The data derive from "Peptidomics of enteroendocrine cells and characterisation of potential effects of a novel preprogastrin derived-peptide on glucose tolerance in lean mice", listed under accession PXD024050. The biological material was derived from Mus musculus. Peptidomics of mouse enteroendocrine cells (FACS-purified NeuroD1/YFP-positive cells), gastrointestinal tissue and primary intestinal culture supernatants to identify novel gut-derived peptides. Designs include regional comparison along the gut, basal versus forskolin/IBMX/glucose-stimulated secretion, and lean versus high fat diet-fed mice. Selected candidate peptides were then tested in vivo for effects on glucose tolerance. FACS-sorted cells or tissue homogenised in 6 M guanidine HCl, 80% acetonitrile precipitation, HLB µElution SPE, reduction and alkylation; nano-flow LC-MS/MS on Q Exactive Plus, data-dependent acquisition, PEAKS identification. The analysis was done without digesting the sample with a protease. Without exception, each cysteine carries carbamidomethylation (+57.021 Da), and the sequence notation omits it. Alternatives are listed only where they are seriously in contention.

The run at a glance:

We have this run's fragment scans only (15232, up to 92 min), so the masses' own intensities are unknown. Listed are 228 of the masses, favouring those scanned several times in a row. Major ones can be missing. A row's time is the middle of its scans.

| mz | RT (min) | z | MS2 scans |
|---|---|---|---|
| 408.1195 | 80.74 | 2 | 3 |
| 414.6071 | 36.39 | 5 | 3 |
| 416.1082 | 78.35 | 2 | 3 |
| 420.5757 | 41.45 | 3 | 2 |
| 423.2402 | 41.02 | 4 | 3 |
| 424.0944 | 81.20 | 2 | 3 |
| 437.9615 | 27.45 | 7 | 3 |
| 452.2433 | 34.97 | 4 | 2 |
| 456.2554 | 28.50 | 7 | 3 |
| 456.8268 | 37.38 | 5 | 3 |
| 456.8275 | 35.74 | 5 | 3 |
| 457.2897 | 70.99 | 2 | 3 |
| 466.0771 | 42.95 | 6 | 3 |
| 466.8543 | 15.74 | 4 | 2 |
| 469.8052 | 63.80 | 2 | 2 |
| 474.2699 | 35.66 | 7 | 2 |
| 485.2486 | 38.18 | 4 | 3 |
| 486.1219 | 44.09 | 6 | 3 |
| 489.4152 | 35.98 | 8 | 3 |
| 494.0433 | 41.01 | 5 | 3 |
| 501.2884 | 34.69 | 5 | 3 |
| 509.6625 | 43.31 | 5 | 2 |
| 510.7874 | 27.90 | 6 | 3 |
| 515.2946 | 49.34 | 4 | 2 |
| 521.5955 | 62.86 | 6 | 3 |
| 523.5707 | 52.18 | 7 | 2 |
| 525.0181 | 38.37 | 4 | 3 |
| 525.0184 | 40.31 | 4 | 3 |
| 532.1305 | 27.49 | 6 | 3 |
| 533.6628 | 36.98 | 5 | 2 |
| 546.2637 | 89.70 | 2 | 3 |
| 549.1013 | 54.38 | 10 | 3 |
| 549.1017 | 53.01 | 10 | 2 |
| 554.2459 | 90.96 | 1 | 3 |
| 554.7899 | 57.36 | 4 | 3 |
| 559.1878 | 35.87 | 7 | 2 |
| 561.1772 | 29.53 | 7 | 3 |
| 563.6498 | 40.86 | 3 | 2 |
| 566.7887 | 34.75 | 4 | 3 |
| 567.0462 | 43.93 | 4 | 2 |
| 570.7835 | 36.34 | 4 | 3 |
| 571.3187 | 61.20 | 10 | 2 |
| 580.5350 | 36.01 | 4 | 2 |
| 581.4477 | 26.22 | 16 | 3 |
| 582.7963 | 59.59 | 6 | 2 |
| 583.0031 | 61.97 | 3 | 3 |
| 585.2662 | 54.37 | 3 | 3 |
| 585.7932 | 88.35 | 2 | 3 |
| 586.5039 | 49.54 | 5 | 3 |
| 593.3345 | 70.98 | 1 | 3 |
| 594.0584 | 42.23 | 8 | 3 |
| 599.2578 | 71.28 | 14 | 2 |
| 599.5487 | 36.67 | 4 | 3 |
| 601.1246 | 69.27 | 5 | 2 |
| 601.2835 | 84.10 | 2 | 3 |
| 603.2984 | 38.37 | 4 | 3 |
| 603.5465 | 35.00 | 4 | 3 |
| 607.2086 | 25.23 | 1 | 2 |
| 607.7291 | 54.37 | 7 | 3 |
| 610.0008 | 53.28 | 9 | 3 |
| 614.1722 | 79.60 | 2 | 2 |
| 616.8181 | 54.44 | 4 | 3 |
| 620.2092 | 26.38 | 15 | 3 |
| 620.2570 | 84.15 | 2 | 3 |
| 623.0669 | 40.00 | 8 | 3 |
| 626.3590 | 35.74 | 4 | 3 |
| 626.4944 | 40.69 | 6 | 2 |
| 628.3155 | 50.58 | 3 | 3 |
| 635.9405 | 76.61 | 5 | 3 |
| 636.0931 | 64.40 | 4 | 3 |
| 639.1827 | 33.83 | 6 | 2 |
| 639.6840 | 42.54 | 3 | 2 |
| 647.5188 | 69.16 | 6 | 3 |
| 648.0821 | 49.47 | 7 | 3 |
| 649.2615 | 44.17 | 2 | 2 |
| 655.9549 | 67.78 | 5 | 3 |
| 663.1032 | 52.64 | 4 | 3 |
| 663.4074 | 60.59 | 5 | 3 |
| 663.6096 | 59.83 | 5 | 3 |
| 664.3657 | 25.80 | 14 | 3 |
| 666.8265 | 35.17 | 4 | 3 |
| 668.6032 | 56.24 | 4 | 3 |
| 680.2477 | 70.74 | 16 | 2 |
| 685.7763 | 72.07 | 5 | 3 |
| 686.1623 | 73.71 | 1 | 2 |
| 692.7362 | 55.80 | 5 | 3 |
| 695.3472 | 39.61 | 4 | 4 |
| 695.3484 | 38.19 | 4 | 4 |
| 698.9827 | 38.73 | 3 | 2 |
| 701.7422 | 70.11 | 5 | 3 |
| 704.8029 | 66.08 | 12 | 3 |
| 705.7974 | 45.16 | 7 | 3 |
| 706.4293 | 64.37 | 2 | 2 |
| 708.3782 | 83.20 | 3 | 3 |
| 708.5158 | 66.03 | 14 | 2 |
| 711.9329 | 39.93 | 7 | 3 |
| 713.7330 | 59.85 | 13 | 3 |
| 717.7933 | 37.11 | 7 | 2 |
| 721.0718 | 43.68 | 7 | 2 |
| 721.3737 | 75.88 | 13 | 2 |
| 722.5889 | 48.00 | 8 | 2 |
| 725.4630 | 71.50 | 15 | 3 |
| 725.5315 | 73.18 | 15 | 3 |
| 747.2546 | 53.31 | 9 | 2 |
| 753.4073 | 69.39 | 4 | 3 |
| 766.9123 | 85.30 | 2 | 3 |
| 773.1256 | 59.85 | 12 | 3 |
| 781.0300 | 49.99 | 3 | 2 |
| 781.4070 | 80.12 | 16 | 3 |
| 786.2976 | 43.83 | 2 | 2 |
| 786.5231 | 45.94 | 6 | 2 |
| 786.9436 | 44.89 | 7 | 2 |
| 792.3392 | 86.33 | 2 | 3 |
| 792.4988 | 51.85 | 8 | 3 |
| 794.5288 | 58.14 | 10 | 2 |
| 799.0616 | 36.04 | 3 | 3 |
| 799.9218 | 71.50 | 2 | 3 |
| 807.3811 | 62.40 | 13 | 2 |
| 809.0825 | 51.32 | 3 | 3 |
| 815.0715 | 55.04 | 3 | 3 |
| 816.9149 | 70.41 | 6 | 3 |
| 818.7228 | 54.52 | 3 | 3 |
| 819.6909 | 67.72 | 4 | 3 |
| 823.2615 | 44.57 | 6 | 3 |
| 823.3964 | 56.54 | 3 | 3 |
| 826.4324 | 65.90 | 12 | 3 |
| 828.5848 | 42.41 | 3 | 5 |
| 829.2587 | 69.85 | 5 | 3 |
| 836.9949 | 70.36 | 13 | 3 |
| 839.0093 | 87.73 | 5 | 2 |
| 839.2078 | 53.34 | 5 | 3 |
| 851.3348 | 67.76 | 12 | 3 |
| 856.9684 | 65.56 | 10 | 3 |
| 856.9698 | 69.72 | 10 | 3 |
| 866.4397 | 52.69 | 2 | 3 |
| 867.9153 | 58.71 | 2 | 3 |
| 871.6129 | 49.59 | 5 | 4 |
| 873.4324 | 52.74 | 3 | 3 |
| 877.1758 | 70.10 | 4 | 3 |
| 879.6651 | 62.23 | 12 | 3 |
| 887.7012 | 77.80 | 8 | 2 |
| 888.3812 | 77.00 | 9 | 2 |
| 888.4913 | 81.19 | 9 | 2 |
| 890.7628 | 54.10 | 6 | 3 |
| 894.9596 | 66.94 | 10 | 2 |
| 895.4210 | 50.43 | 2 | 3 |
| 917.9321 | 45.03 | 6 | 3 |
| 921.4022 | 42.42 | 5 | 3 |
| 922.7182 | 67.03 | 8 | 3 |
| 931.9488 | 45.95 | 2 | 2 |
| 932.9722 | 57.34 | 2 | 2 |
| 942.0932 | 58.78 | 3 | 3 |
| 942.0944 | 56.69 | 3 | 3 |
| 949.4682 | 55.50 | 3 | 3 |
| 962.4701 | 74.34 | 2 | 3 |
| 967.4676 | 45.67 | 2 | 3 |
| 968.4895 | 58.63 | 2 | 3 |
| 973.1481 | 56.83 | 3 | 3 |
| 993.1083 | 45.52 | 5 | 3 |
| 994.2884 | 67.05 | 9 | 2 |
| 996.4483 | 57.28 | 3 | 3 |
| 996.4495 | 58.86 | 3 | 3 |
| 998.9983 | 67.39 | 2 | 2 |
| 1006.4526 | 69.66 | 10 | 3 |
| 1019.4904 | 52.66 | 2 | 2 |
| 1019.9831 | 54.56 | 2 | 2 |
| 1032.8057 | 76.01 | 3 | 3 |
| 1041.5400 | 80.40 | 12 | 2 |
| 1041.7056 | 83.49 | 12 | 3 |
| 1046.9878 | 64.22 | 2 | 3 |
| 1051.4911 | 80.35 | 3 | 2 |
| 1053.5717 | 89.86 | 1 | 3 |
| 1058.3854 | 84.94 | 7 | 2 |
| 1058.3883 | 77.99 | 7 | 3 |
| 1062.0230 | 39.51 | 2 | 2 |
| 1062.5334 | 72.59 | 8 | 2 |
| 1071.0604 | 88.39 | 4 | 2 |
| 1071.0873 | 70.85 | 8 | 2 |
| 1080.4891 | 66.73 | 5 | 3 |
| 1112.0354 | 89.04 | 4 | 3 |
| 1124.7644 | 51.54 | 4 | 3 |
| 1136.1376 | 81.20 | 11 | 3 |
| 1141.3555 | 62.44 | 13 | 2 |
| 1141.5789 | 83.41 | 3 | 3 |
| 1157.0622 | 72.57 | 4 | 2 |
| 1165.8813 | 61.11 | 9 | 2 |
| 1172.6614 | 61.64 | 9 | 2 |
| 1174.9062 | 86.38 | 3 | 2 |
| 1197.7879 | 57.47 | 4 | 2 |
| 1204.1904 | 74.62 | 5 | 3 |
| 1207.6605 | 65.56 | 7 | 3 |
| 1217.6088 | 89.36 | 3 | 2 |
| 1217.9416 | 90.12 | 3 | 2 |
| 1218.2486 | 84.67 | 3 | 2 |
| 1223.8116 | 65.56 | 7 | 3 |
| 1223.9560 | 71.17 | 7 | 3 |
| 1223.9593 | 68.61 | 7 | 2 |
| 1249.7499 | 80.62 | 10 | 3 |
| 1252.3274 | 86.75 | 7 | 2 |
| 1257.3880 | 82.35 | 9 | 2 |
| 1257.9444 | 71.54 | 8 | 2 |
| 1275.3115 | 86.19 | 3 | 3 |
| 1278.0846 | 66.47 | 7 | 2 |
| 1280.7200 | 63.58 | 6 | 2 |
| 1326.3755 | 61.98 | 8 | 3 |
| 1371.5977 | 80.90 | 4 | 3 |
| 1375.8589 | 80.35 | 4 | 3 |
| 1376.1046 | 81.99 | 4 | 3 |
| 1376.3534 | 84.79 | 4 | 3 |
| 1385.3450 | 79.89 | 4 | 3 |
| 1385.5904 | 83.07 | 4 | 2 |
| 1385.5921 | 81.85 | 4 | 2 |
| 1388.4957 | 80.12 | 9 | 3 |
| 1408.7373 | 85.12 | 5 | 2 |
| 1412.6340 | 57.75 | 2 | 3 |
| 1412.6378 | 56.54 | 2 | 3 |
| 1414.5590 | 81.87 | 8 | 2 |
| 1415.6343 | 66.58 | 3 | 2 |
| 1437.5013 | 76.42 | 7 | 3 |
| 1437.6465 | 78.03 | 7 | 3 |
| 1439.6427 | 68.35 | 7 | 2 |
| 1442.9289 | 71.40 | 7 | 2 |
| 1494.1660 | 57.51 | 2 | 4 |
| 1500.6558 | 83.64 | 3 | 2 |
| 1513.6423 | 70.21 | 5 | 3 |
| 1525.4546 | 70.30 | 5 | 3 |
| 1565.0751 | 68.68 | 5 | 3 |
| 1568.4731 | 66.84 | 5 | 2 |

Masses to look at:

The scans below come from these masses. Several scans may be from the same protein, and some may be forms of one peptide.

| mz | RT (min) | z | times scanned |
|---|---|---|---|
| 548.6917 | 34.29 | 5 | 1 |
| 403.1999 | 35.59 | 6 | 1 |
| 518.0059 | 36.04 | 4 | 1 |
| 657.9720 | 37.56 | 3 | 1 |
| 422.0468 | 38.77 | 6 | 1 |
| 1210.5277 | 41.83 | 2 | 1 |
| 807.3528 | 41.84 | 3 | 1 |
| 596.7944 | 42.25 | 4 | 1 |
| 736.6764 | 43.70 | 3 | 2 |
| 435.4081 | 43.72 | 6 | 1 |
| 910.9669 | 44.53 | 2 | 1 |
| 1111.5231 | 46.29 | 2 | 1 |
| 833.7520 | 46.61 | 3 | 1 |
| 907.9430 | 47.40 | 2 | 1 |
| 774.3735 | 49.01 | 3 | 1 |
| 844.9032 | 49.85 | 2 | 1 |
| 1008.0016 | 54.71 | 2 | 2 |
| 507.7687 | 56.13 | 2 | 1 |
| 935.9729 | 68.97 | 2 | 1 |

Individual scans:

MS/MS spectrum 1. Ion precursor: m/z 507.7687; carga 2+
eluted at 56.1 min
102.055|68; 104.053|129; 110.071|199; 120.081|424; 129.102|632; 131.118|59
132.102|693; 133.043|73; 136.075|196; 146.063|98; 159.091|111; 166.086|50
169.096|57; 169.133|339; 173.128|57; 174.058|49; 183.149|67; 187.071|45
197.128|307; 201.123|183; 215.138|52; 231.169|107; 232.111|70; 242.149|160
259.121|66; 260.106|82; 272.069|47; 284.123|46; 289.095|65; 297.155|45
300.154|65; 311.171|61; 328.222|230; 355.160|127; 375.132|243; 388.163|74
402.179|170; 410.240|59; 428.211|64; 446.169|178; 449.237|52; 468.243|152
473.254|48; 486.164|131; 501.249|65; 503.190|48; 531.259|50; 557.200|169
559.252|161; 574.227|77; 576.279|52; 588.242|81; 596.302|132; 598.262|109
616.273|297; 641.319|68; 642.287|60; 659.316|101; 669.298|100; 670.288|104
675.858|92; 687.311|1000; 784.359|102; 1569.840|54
Ions assigned:
687.311 → b6
132.102 → y1
616.273 → b5
375.132 → int CVD
328.222 → y3
446.169 → int CVDA
402.179 → b3
242.149 → b2
598.262 → b5-H2O
231.169 → y2
670.288 → b6-NH3
784.359 → b7
659.316 → a6
669.298 → b6-H2O
388.163 → int QCV
133.043 → Imm-C(cam)
501.249 → b4
473.254 → a4
503.190 → int QCVD
284.123 → int DAP
Best candidate: LQCVDAPVL (98%)

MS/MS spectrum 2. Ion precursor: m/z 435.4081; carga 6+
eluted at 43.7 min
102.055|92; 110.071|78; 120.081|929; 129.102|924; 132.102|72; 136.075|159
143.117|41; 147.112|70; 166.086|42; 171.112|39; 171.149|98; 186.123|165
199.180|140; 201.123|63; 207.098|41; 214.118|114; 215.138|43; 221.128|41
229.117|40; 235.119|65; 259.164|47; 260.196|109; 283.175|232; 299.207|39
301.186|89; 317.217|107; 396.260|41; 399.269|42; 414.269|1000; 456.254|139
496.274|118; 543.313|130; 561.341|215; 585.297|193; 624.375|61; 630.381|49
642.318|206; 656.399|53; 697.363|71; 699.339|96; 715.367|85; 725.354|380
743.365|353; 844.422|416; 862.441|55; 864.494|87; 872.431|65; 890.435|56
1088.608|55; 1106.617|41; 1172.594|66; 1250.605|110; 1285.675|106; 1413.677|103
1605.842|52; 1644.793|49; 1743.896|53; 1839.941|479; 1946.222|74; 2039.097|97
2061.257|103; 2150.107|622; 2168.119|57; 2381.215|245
Ions assigned:
120.081 → Imm-F
129.102 → y1-H2O
2150.107 → y18-H2O
1839.941 → y15
2381.215 → y21
136.075 → Imm-Y
199.180 → a2
496.274 → y4
214.118 → int GGV
2039.097 → y17
102.055 → Imm-E
110.071 → Imm-H
147.112 → y1
624.375 → y5
2168.119 → y18
1605.842 → y13
Best candidate: IIGGVEAKPHSRPYMAYLKFTTK (90%)

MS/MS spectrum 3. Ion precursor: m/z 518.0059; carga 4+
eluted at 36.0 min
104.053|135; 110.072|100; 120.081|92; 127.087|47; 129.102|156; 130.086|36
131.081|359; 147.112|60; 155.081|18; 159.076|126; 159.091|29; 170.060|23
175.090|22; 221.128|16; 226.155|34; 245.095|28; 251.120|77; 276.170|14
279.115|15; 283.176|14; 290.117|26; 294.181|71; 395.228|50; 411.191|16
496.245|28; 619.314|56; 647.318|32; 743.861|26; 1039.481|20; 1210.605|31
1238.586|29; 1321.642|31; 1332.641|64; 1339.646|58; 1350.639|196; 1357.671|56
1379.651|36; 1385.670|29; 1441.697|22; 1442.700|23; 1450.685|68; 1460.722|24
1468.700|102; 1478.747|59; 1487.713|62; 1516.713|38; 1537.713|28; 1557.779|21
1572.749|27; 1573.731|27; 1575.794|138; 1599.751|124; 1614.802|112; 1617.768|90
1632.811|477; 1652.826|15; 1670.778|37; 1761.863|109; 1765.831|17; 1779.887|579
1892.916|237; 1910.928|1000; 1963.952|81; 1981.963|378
Ions assigned:
1910.928 → y18
1779.887 → y17
1632.811 → y16
1981.963 → y19
131.081 → a2
1892.916 → y18-H2O
1350.639 → y13
129.102 → y1-H2O
1575.794 → y15
104.053 → Imm-M
159.076 → b2
1614.802 → y16-H2O
1761.863 → y17-H2O
110.072 → Imm-H
120.081 → Imm-F
1963.952 → y19-H2O
251.120 → int MF-CO
294.181 → y2
1450.685 → b15
1332.641 → y13-H2O
147.112 → y1
1478.747 → y14
619.314 → y5
395.228 → y3
127.087 → int GP-CO
130.086 → y1-NH3
226.155 → int PK
647.318 → y12^2
1321.642 → b14
496.245 → y19^4
1537.713 → b16
290.117 → b3
1460.722 → y14-H2O
1557.779 → y15-H2O
155.081 → int GP
279.115 → int MF
276.170 → y2-H2O
283.176 → int GPK
Best candidate: SAMFGPKGFGRGGAESHTFK (99%)

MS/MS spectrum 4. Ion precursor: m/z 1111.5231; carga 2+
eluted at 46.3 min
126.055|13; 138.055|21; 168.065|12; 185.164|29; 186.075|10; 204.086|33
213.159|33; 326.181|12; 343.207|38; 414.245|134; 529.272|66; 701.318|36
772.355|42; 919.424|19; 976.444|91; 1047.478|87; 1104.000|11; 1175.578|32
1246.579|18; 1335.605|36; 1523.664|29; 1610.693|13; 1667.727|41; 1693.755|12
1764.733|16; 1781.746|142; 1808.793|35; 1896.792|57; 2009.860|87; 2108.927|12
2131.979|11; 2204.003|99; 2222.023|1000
Ions assigned:
2222.023 → p
1781.746 → y18
414.245 → y4
976.444 → y10
2009.860 → y20
529.272 → y5
1896.792 → y19
772.355 → y8
1667.727 → y17
343.207 → y3
701.318 → y7
1335.605 → y13
1808.793 → b18
213.159 → b2
1523.664 → y15
185.164 → a2
919.424 → y9
1246.579 → b12
1764.733 → y18-NH3
1610.693 → y16
326.181 → y3-NH3
1693.755 → b17
2108.927 → y21
Best candidate: LVIDNGSGMCKAGFAGDDAPRA (99%)

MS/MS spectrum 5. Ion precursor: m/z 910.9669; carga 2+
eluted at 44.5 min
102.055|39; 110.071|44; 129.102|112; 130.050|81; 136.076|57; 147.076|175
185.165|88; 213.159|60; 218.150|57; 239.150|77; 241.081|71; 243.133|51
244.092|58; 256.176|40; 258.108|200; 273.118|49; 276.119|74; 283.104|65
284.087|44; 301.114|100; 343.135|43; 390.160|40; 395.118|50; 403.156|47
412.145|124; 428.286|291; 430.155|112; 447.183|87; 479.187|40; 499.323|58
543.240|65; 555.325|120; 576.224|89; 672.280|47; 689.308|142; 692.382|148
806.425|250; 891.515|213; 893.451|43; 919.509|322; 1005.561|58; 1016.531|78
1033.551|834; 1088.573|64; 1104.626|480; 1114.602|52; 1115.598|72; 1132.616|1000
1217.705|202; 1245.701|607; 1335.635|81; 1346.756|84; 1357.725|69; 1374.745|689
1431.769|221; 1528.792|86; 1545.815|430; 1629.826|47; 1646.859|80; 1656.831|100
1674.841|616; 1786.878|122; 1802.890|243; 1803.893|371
Ions assigned:
1132.616 → b10
1033.551 → b9
1374.745 → b12
1674.841 → b15
1245.701 → b11
1104.626 → a10
1545.815 → b14
919.509 → b8
806.425 → b7
1431.769 → b13
891.515 → a8
1217.705 → a11
258.108 → y2-H2O
147.076 → y1
692.382 → b6
689.308 → y6
555.325 → b5
430.155 → y4-NH3
301.114 → int EGN
1656.831 → b15-H2O
576.224 → y5
185.165 → int VL-CO
447.183 → y4
1528.792 → b14-NH3
1346.756 → a12
130.050 → y1-NH3
1646.859 → a15
1016.531 → b9-NH3
239.150 → b2-NH3
276.119 → y2
1115.598 → b10-NH3
1357.725 → b12-NH3
283.104 → int EGN-H2O
213.159 → int VL
1005.561 → a9
244.092 → int NE
1114.602 → b10-H2O
243.133 → int LE
672.280 → y6-NH3
110.071 → Imm-H
390.160 → y3
256.176 → b2
102.055 → Imm-E
Best candidate: VRLGEHNINVLEGNEQ (99%)

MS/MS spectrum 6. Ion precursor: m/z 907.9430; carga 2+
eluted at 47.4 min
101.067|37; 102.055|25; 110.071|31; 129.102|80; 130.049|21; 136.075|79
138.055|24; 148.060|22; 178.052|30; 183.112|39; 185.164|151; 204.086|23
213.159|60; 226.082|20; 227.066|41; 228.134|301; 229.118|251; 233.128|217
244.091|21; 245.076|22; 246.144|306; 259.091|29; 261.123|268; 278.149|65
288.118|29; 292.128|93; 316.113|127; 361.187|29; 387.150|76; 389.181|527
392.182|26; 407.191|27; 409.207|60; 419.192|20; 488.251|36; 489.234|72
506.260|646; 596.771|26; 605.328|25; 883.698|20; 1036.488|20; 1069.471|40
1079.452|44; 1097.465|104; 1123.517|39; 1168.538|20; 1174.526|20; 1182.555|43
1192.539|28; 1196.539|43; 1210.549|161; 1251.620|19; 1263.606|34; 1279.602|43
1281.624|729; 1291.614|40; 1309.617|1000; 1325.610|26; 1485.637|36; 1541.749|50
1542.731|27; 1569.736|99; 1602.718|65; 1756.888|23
Ions assigned:
1309.617 → b12
1281.624 → a12
506.260 → y4
389.181 → int PYQ
246.144 → y2
228.134 → y2-H2O
261.123 → int PY
229.118 → y2-NH3
233.128 → int PY-CO
1210.549 → b11
185.164 → a2
1569.736 → b14
292.128 → int YQ
136.075 → Imm-Y
489.234 → y4-NH3
1602.718 → y14
213.159 → b2
409.207 → y3
1182.555 → a11
1291.614 → b12-H2O
1123.517 → b10
488.251 → y4-H2O
1192.539 → b11-H2O
1325.610 → y11
392.182 → y3-NH3
596.771 → b11-H2O^2
605.328 → y5
102.055 → Imm-E
1036.488 → b9
Best candidate: IVGGYTCRESSVPYQV (99%)

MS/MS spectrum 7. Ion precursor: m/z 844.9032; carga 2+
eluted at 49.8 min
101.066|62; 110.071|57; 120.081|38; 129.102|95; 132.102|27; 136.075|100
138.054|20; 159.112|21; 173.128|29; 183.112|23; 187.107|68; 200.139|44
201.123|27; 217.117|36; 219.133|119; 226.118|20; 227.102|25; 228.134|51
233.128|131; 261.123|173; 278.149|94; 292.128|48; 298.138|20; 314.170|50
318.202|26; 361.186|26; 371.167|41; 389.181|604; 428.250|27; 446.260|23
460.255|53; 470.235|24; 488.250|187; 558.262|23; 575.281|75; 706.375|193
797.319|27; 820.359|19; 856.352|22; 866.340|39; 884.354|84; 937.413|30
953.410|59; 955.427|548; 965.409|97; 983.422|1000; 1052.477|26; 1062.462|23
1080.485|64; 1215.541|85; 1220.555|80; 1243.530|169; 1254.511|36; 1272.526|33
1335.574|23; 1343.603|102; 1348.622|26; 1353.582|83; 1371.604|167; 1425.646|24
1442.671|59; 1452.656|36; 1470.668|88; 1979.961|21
Ions assigned:
983.422 → b8
389.181 → int PYQ
955.427 → a8
706.375 → y6
488.250 → int VPYQ
261.123 → int PY
1243.530 → b10
1371.604 → b11
233.128 → int PY-CO
219.133 → y2
1343.603 → a11
136.075 → Imm-Y
965.409 → b8-H2O
1470.668 → b12
1215.541 → a10
884.354 → b7
1353.582 → b11-H2O
575.281 → int PYQVS
187.107 → int SV
1080.485 → b9
1442.671 → a12
228.134 → int QV
292.128 → int YQ
200.139 → int QV-CO
866.340 → b7-H2O
1452.656 → b12-H2O
132.102 → y1
428.250 → y4-H2O
201.123 → y2-H2O
797.319 → b6
1052.477 → a9
318.202 → y3
1062.462 → b9-H2O
446.260 → y4
159.112 → int SV-CO
Best candidate: YTCRESSVPYQVSL (99%)

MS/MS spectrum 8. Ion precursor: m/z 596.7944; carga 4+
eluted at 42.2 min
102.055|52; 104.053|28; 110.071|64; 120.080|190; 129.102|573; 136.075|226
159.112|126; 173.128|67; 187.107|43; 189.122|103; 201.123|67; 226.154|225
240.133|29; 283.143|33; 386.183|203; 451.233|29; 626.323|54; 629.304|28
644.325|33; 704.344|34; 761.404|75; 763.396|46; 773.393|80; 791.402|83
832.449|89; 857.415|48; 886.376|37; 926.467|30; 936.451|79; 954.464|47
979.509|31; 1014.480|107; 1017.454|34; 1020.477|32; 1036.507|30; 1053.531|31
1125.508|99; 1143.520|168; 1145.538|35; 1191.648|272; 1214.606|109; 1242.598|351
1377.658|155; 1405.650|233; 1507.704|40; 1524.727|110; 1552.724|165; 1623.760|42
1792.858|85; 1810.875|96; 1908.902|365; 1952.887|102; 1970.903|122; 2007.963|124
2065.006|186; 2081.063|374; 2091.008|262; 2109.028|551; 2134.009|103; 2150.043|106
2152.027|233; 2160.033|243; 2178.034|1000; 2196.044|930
Ions assigned:
2178.034 → b18-H2O
2196.044 → b18
2109.028 → b17
1908.902 → b15
1242.598 → b10
2091.008 → b17-H2O
1405.650 → b11
136.075 → Imm-Y
226.154 → b2
386.183 → b3
120.080 → Imm-F
1143.520 → b9
1552.724 → b12
1377.658 → a11
2007.963 → b16
1524.727 → a12
1014.480 → b8
189.122 → y2
1125.508 → b9-H2O
832.449 → y8
761.404 → y7
201.123 → int VT
173.128 → int VT-CO
102.055 → Imm-E
1623.760 → b13
886.376 → b7
979.509 → y9
629.304 → int PKCDK
Best candidate: PKCPKCDKEVYFAERVTSLG (85%)

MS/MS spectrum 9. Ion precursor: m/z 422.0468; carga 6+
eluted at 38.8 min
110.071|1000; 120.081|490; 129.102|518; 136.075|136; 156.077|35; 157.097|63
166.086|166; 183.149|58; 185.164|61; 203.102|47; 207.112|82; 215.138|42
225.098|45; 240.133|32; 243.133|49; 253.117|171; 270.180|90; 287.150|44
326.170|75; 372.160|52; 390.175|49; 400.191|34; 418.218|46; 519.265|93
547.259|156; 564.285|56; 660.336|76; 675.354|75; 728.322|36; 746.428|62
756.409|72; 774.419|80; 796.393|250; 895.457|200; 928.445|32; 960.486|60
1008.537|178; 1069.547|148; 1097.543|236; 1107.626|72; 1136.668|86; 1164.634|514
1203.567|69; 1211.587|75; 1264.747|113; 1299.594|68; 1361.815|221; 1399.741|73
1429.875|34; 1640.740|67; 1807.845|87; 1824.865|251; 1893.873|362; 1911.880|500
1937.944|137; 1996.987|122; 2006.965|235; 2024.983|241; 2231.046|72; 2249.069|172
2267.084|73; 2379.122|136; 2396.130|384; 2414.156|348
Ions assigned:
110.071 → Imm-H
129.102 → int VG-CO
120.081 → Imm-F
2396.130 → y22-H2O
2414.156 → y22
2024.983 → b19
2006.965 → b19-H2O
2249.069 → y21-H2O
253.117 → y2
166.086 → y1
1069.547 → b20^2
1937.944 → b18
1996.987 → a19
660.336 → b6
2267.084 → y21
1203.567 → y11
1299.594 → y12-H2O
1640.740 → y15
157.097 → int VG
960.486 → b18-H2O^2
372.160 → y3-H2O
390.175 → y3
418.218 → int FRGG
225.098 → int HS
400.191 → int RGGE
Best candidate: LFRGGEKVGEHNGGRDLDSLHSF (99%)

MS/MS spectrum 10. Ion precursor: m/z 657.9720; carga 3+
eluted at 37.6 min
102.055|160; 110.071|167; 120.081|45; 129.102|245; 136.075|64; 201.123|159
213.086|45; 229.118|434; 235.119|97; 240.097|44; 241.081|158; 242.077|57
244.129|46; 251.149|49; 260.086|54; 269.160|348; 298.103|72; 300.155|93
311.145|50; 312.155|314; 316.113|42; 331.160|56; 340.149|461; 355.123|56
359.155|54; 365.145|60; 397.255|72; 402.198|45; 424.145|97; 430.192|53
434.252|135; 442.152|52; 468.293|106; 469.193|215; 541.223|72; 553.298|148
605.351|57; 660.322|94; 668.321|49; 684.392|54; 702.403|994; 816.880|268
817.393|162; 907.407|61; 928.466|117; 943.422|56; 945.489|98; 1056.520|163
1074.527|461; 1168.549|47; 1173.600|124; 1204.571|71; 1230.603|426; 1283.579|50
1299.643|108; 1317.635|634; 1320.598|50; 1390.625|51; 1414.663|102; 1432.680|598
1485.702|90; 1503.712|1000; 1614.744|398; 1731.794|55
Ions assigned:
1503.712 → y14
702.403 → y6
1432.680 → y13
1074.527 → y9
340.149 → b3
229.118 → int EV
1614.744 → y15-H2O
269.160 → y2
312.155 → a3
816.880 → y15^2
469.193 → b4
110.071 → Imm-H
1056.520 → y9-H2O
102.055 → Imm-E
201.123 → int EV-CO
241.081 → b2
434.252 → int PHAK
1173.600 → y10
928.466 → y8-NH3
1299.643 → y12-H2O
468.293 → y4
1414.663 → y13-H2O
945.489 → y8
235.119 → int PH
300.155 → int VEA
1485.702 → y14-H2O
298.103 → int EAD-H2O
397.255 → y3
605.351 → y5
242.077 → int DSG-H2O
260.086 → int DSG
359.155 → int DSGV
251.149 → y2-H2O
244.129 → int SGV
213.086 → a2
316.113 → int EAD
Best candidate: (-17.03)-QEVEADSGVEQDPHAKHL (99%)

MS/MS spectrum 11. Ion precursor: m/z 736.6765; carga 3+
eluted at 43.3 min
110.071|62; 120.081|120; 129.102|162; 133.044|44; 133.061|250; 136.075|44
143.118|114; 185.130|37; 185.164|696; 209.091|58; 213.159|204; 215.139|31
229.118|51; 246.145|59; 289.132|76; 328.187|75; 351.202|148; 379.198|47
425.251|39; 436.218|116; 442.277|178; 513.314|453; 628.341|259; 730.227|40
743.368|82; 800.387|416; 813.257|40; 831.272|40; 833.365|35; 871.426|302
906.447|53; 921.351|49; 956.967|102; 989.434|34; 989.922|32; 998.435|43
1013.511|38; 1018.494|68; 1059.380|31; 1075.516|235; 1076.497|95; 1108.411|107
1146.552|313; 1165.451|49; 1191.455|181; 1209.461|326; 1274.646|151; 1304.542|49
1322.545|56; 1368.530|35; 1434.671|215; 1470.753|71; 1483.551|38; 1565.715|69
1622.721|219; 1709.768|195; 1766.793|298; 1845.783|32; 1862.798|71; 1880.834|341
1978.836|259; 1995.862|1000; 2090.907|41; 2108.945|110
Ions assigned:
1995.862 → y20
185.164 → a2
513.314 → y5
800.387 → y8
1880.834 → y19
1146.552 → y12
871.426 → y9
1766.793 → y18
1978.836 → y20-NH3
628.341 → y6
1075.516 → y11
1434.671 → y14
213.159 → b2
1709.768 → y17
442.277 → y4
1274.646 → y13
120.081 → Imm-F
436.218 → y9^2
2108.945 → y21
743.368 → y7
289.132 → int CK
328.187 → b3
1565.715 → y15
1018.494 → y10
229.118 → int ID
133.044 → Imm-C(cam)
998.435 → y20^2
425.251 → y4-NH3
989.434 → y20-H2O^2
989.922 → y20-NH3^2
1845.783 → b19-H2O
Best candidate: VIDNGSGMCKAGFAGDDAPRAV (99%)

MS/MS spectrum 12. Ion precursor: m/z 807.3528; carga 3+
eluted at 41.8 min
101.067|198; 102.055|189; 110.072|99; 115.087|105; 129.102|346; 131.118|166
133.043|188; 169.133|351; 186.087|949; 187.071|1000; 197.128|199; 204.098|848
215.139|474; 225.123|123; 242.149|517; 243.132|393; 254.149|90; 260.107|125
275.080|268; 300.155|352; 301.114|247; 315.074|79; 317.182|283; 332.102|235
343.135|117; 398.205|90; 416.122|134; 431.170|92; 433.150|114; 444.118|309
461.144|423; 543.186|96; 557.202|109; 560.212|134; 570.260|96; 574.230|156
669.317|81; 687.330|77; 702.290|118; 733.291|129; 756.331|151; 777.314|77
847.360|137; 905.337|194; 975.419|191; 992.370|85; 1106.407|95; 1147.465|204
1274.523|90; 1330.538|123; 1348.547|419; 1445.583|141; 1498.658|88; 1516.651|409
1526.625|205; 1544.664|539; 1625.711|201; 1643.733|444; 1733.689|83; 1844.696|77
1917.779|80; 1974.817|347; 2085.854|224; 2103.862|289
Ions assigned:
187.071 → y2-NH3
186.087 → y2-H2O
204.098 → y2
1544.664 → b16
242.149 → int LQ
215.139 → a2
1643.733 → b17
461.144 → int CQGD
1348.547 → b14
243.132 → b2
300.155 → b3
169.133 → int PV-CO
1974.817 → b20
2103.862 → b21
317.182 → y3
275.080 → int CN
301.114 → int QGD
332.102 → int CNG
2085.854 → b21-H2O
1147.465 → b11
1625.711 → b17-H2O
197.128 → int PV
975.419 → b9
102.055 → Imm-E
133.043 → Imm-C(cam)
574.230 → b11^2
1445.583 → b15
847.360 → b8
260.107 → int VC
1330.538 → b14-H2O
225.123 → b2-H2O
433.150 → int SCQG
431.170 → int VCNG
254.149 → int GPV
669.317 → b7-H2O
1917.779 → b19
687.330 → b7
777.314 → y7
Best candidate: LEGGKDSCQGDSGGPVVCNGELQG (99%)

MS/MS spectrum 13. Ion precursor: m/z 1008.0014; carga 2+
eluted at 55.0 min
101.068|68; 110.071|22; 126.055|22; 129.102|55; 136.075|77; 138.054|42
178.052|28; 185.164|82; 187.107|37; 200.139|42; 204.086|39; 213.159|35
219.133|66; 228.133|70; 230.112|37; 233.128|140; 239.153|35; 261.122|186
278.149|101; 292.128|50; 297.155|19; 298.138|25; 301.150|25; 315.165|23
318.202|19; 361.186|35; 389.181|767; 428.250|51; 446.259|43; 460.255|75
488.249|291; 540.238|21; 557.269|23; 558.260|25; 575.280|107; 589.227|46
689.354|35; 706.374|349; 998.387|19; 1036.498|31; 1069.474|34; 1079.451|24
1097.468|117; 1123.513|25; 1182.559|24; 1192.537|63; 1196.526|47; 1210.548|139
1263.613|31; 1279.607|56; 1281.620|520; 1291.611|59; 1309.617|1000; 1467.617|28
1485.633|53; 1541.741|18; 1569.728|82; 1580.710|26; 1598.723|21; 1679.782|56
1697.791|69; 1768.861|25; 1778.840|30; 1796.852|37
Against scan 6, the neutral mass is about 200.12 Da heavier. The peaks in common include that scan's b2, b10, b11, b12 and b14. Shifted by that mass: that scan's y2 to 446.259 (y4 here), y4 to 706.374 (y6 here).
Ions assigned:
1309.617 → b12
389.181 → int PYQ
1281.620 → a12
706.374 → y6
488.249 → int VPYQ
261.122 → int PY
233.128 → int PY-CO
1210.548 → b11
575.280 → int PYQVS
1569.728 → b14
185.164 → a2
136.075 → Imm-Y
228.133 → int QV
1697.791 → b15
219.133 → y2
1192.537 → b11-H2O
1291.611 → b12-H2O
1679.782 → b15-H2O
428.250 → y4-H2O
292.128 → int YQ
446.259 → y4
200.139 → int QV-CO
187.107 → int SV
1796.852 → b16
689.354 → y6-NH3
213.159 → b2
1778.840 → b16-H2O
1123.513 → b10
1768.861 → a16
1182.559 → a11
315.165 → int QVS
318.202 → y3
297.155 → int QVS-H2O
1541.741 → a14
Best candidate: IVGGYTCRESSVPYQVSL (90%)

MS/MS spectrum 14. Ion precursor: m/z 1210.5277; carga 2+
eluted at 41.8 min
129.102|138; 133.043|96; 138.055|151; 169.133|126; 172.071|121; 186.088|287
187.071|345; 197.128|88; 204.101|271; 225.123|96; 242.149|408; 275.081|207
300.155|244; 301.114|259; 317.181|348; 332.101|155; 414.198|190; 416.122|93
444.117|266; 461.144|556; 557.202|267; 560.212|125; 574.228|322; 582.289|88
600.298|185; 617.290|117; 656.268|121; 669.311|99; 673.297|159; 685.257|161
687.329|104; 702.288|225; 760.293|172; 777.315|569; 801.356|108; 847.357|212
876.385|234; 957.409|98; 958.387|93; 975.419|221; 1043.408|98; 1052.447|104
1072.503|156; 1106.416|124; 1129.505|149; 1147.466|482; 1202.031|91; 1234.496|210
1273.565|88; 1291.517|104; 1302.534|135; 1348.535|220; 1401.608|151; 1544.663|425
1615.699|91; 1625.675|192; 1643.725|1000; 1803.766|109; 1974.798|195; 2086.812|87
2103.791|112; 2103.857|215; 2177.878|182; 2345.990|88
The same neutral mass as scan 12, in a different charge state and at about the same time. Shared peaks include that scan's b14, b16, b17, b20, b21, y2, y3 and y7.
Ions assigned:
1643.725 → b17
777.315 → y7
461.144 → int CQGD
1147.466 → b11
1544.663 → b16
242.149 → int LQ
317.181 → y3
187.071 → y2-NH3
186.088 → y2-H2O
204.101 → y2
301.114 → int QGD
300.155 → b3
876.385 → y8
975.419 → b9
1348.535 → b14
2103.857 → b21
847.357 → b8
1234.496 → b12
275.081 → int CN
1974.798 → b20
414.198 → int NGEL
600.298 → b6
760.293 → y7-NH3
1072.503 → y10
332.101 → int CNG
169.133 → int PV-CO
172.071 → int NG
617.290 → y6
1803.766 → b18
1052.447 → b21^2
1291.517 → b13
687.329 → b7
669.311 → b7-H2O
957.409 → b9-H2O
225.123 → b2-H2O
133.043 → Imm-C(cam)
958.387 → b9-NH3
582.289 → b6-H2O
197.128 → int PV
1273.565 → y13
2086.812 → b21-NH3
Best candidate: LEGGKDSCQGDSGGPVVCNGELQG (99%)

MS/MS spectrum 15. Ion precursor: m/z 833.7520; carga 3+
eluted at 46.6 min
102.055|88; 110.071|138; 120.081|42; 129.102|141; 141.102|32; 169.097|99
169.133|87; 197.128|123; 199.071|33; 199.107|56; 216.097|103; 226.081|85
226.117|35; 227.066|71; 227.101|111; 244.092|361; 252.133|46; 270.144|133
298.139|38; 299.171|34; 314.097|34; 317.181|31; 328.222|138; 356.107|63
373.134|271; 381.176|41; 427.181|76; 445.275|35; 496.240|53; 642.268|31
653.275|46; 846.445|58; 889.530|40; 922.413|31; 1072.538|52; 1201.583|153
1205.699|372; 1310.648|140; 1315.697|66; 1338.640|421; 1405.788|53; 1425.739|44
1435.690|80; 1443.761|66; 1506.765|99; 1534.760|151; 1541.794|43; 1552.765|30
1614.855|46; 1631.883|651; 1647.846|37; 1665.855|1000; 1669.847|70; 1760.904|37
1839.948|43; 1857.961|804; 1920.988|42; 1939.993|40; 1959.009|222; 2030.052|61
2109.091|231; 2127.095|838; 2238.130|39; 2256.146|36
Ions assigned:
2127.095 → y20
1857.961 → y17
1631.883 → y15
1205.699 → y11
244.092 → b2
373.134 → b3
2109.091 → y20-H2O
1959.009 → y18
270.144 → int PAT
227.101 → int EP
216.097 → a2
169.097 → int PA
102.055 → Imm-E
226.081 → b2-H2O
427.181 → int EEPA
227.066 → b2-NH3
356.107 → b3-NH3
2030.052 → y19
199.107 → int TP
1405.788 → y13
496.240 → int PATPE
252.133 → int PAT-H2O
653.275 → int PEPEAE
1614.855 → y15-NH3
1839.948 → y17-H2O
2238.130 → y21-H2O
298.139 → int EPA
1760.904 → y16
2256.146 → y21
445.275 → y4
299.171 → y3-H2O
141.102 → int PA-CO
317.181 → y3
642.268 → b6
Best candidate: NEEPATPEPEAEPPRAPELKQGL (99%)

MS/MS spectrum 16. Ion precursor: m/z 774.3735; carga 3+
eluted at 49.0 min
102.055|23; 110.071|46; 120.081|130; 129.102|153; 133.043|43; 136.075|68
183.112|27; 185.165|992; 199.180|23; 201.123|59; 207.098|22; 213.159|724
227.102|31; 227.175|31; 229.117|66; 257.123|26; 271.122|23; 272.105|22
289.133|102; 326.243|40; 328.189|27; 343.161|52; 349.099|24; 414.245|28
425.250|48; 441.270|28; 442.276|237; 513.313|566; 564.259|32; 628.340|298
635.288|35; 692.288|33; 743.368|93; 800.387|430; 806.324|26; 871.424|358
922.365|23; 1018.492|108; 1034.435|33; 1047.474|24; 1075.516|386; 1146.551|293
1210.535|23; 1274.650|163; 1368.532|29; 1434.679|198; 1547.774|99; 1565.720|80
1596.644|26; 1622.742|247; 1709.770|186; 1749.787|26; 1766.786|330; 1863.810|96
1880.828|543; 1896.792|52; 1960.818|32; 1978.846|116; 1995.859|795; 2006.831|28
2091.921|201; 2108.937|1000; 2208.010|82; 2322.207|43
Compared with scan 4, the neutral mass is about 99.07 Da heavier. The peaks in common include scan 4's b2. Shifted by that mass: scan 4's y3 to 442.276 (y4 here), y4 to 513.313 (y5 here), y5 to 628.340 (y6 here), y7 to 800.387 (y8 here), y8 to 871.424 (y9 here).
Ions assigned:
2108.937 → y21
185.165 → a2
1995.859 → y20
213.159 → b2
513.313 → y5
1880.828 → y19
800.387 → y8
1075.516 → y11
871.424 → y9
1766.786 → y18
628.340 → y6
1146.551 → y12
1622.742 → y16
442.276 → y4
2091.921 → y21-NH3
1434.679 → y14
1709.770 → y17
1274.650 → y13
120.081 → Imm-F
1978.846 → y20-NH3
1018.492 → y10
289.133 → int CK
1863.810 → y19-NH3
743.368 → y7
2208.010 → y22
1565.720 → y15
229.117 → int ID
201.123 → int ID-CO
343.161 → int IDN
425.250 → y4-NH3
133.043 → Imm-C(cam)
326.243 → b3
441.270 → b4
349.099 → int GMC
Best candidate: LVIDNGSGMCKAGFAGDDAPRAV (99%)

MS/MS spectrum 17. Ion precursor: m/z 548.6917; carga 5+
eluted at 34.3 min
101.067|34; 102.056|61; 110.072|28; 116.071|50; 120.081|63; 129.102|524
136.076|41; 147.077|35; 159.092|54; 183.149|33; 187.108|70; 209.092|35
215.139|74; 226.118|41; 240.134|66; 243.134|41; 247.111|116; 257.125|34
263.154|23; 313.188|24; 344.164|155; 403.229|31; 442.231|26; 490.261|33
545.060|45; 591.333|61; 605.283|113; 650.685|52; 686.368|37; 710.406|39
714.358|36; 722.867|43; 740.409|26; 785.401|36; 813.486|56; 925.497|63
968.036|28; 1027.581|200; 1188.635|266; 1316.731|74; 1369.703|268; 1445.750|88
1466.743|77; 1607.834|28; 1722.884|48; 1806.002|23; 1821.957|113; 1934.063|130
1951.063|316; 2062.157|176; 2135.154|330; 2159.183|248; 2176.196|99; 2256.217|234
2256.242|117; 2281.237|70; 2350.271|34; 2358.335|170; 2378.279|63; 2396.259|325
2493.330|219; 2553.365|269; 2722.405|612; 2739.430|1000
Ions assigned:
2739.430 → p
2135.154 → y18
2553.365 → y21
1188.635 → y10
1821.957 → y15
605.283 → b4
1316.731 → y11
120.081 → Imm-F
102.056 → Imm-E
159.092 → Imm-W
650.685 → y16^3
1722.884 → y14
136.076 → Imm-Y
490.261 → b3
403.229 → y3
1607.834 → y13
740.409 → y12^2
Best candidate: WFRDGKKVDQYKGKRDLESLRD (99%)

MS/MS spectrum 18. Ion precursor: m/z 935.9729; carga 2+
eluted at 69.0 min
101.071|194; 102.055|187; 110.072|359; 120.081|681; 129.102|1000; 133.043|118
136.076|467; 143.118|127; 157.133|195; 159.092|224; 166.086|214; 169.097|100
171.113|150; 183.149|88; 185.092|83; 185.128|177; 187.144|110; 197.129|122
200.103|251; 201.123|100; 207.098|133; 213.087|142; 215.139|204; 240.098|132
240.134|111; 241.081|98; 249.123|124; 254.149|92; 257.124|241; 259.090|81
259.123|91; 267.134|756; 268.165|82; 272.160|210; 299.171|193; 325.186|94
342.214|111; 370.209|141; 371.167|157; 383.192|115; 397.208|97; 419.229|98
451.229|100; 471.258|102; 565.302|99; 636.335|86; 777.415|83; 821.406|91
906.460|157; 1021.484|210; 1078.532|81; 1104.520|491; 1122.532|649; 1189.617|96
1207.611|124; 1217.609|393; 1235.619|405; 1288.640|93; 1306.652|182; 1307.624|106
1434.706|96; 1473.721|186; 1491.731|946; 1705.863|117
Ions assigned:
1491.731 → b14
267.134 → y2
120.081 → Imm-F
1122.532 → b10
1104.520 → b10-H2O
1235.619 → b11
1217.609 → b11-H2O
200.103 → int AQ
257.124 → int AQG
166.086 → y1
272.160 → int GIT
1021.484 → b9
215.139 → int LT
157.133 → a2
101.071 → Imm-Q
299.171 → int QGI
102.055 → Imm-E
1473.721 → b14-H2O
1306.652 → b12
185.128 → b2
906.460 → b8
171.113 → int GI
370.209 → int IAQG
143.118 → int GI-CO
249.123 → y2-H2O
197.129 → int LT-H2O
1705.863 → b16
187.144 → int LT-CO
565.302 → y5
419.229 → y4-H2O
397.208 → b4-H2O
1434.706 → b13
1288.640 → b12-H2O
254.149 → int GIT-H2O
636.335 → y6
777.415 → b7
268.165 → b3-H2O
Best candidate: ALTEKSFEDTIAQGITF (99%)

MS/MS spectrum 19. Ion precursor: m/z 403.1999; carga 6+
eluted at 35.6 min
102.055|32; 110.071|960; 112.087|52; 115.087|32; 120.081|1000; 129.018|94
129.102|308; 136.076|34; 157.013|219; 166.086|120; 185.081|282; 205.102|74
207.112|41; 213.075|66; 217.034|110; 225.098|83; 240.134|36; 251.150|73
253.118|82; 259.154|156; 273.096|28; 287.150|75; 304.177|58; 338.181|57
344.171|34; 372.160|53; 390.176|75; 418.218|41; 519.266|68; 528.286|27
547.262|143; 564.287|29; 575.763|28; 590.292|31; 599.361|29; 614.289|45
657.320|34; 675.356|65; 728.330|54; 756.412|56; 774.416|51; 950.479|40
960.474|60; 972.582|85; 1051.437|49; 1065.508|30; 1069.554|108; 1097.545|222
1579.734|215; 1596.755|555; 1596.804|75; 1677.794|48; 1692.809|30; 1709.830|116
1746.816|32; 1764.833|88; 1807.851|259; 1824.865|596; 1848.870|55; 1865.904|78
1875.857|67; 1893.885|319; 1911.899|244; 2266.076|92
Relative to scan 9, this peptide measures about 113.08 Da lighter. Recurring here: that scan's y1, y2 and y3. Moved by the same mass: that scan's b6 to 547.262 (b5 here), b18 to 1824.865 (b17 here), b19 to 1911.899 (b18 here).
Ions assigned:
120.081 → Imm-F
110.071 → Imm-H
1824.865 → b17
1596.755 → b15
1893.885 → b18-H2O
1807.851 → b17-NH3
1911.899 → b18
1097.545 → b10
1579.734 → b15-NH3
547.262 → b5
166.086 → y1
1709.830 → b16
1069.554 → a10
225.098 → int HS
253.118 → y2
390.176 → y3
287.150 → b2-NH3
251.150 → int LH
519.266 → a5
675.356 → b6
304.177 → b2
338.181 → b6^2
756.412 → b7-H2O
112.087 → Imm-R-NH3
774.416 → b7
418.218 → b4
344.171 → b3-NH3
102.055 → Imm-E
590.292 → y5
1692.809 → b16-NH3
Best candidate: FRGGEKVGEHNGGRDLDSLHSF (99%)

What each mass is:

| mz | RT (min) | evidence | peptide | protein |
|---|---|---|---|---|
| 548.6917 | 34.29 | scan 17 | WFRDGKKVDQYKGKRDLESLRD | Txndc5 |
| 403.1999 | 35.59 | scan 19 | FRGGEKVGEHNGGRDLDSLHSF | Txndc5 |
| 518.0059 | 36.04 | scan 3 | SAMFGPKGFGRGGAESHTFK | Crip1 |
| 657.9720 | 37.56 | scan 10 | (-17.03)-QEVEADSGVEQDPHAKHL | Txndc5 |
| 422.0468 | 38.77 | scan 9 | LFRGGEKVGEHNGGRDLDSLHSF | Txndc5 |
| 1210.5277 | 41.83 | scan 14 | LEGGKDSCQGDSGGPVVCNGELQG | Prss2 |
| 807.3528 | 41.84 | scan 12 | LEGGKDSCQGDSGGPVVCNGELQG | Prss2 |
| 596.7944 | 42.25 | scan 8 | PKCPKCDKEVYFAERVTSLG | Crip1 |
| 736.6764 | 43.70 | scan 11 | VIDNGSGMCKAGFAGDDAPRAV | Actg1 |
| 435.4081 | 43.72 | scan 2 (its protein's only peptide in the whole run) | IIGGVEAKPHSRPYMAYLKFTTK | Mcpt2 (rests on one peptide) |
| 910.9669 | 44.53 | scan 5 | VRLGEHNINVLEGNEQ | Prss2 (or a close relative) |
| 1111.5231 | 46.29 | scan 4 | LVIDNGSGMCKAGFAGDDAPRA | Actg1 |
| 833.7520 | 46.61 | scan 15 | NEEPATPEPEAEPPRAPELKQGL | Txndc5 |
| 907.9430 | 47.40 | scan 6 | IVGGYTCRESSVPYQV | Prss2 |
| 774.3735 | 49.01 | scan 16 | LVIDNGSGMCKAGFAGDDAPRAV | Actg1 |
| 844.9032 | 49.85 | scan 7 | YTCRESSVPYQVSL | Prss2 |
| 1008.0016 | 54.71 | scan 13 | IVGGYTCRESSVPYQVSL | Prss2 |
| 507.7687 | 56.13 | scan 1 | LQCVDAPVL | Prss2 |
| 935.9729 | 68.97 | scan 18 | ALTEKSFEDTIAQGITF | Txndc5 |

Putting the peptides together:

- Scans 1, 5, 6, 7, 12, 13 and 14: 6 peptides of Anionic trypsin-2 (Prss2, P07146). These scans cover residues 24-41, 71-86, 158-166 and 189-212 of its 246 residues. 1 of the peptides could also come from a close relative.
- Scans 3 and 8: 2 peptides of Cysteine-rich protein 1 (Crip1, P63254). These scans cover residues 2-21 and 58-77 of its 77 residues.
- Scans 4, 11 and 16: 3 peptides of Actin, cytoplasmic 2 (Actg1, P63260). These scans cover residues 8-30 of its 375 residues.
- Scans 9, 10, 15, 17, 18 and 19: 6 peptides of Thioredoxin domain-containing protein 5 (Txndc5, Q91W90). These scans cover residues 34-51, 155-177, 253-274, 311-327 and 386-408 of its 417 residues.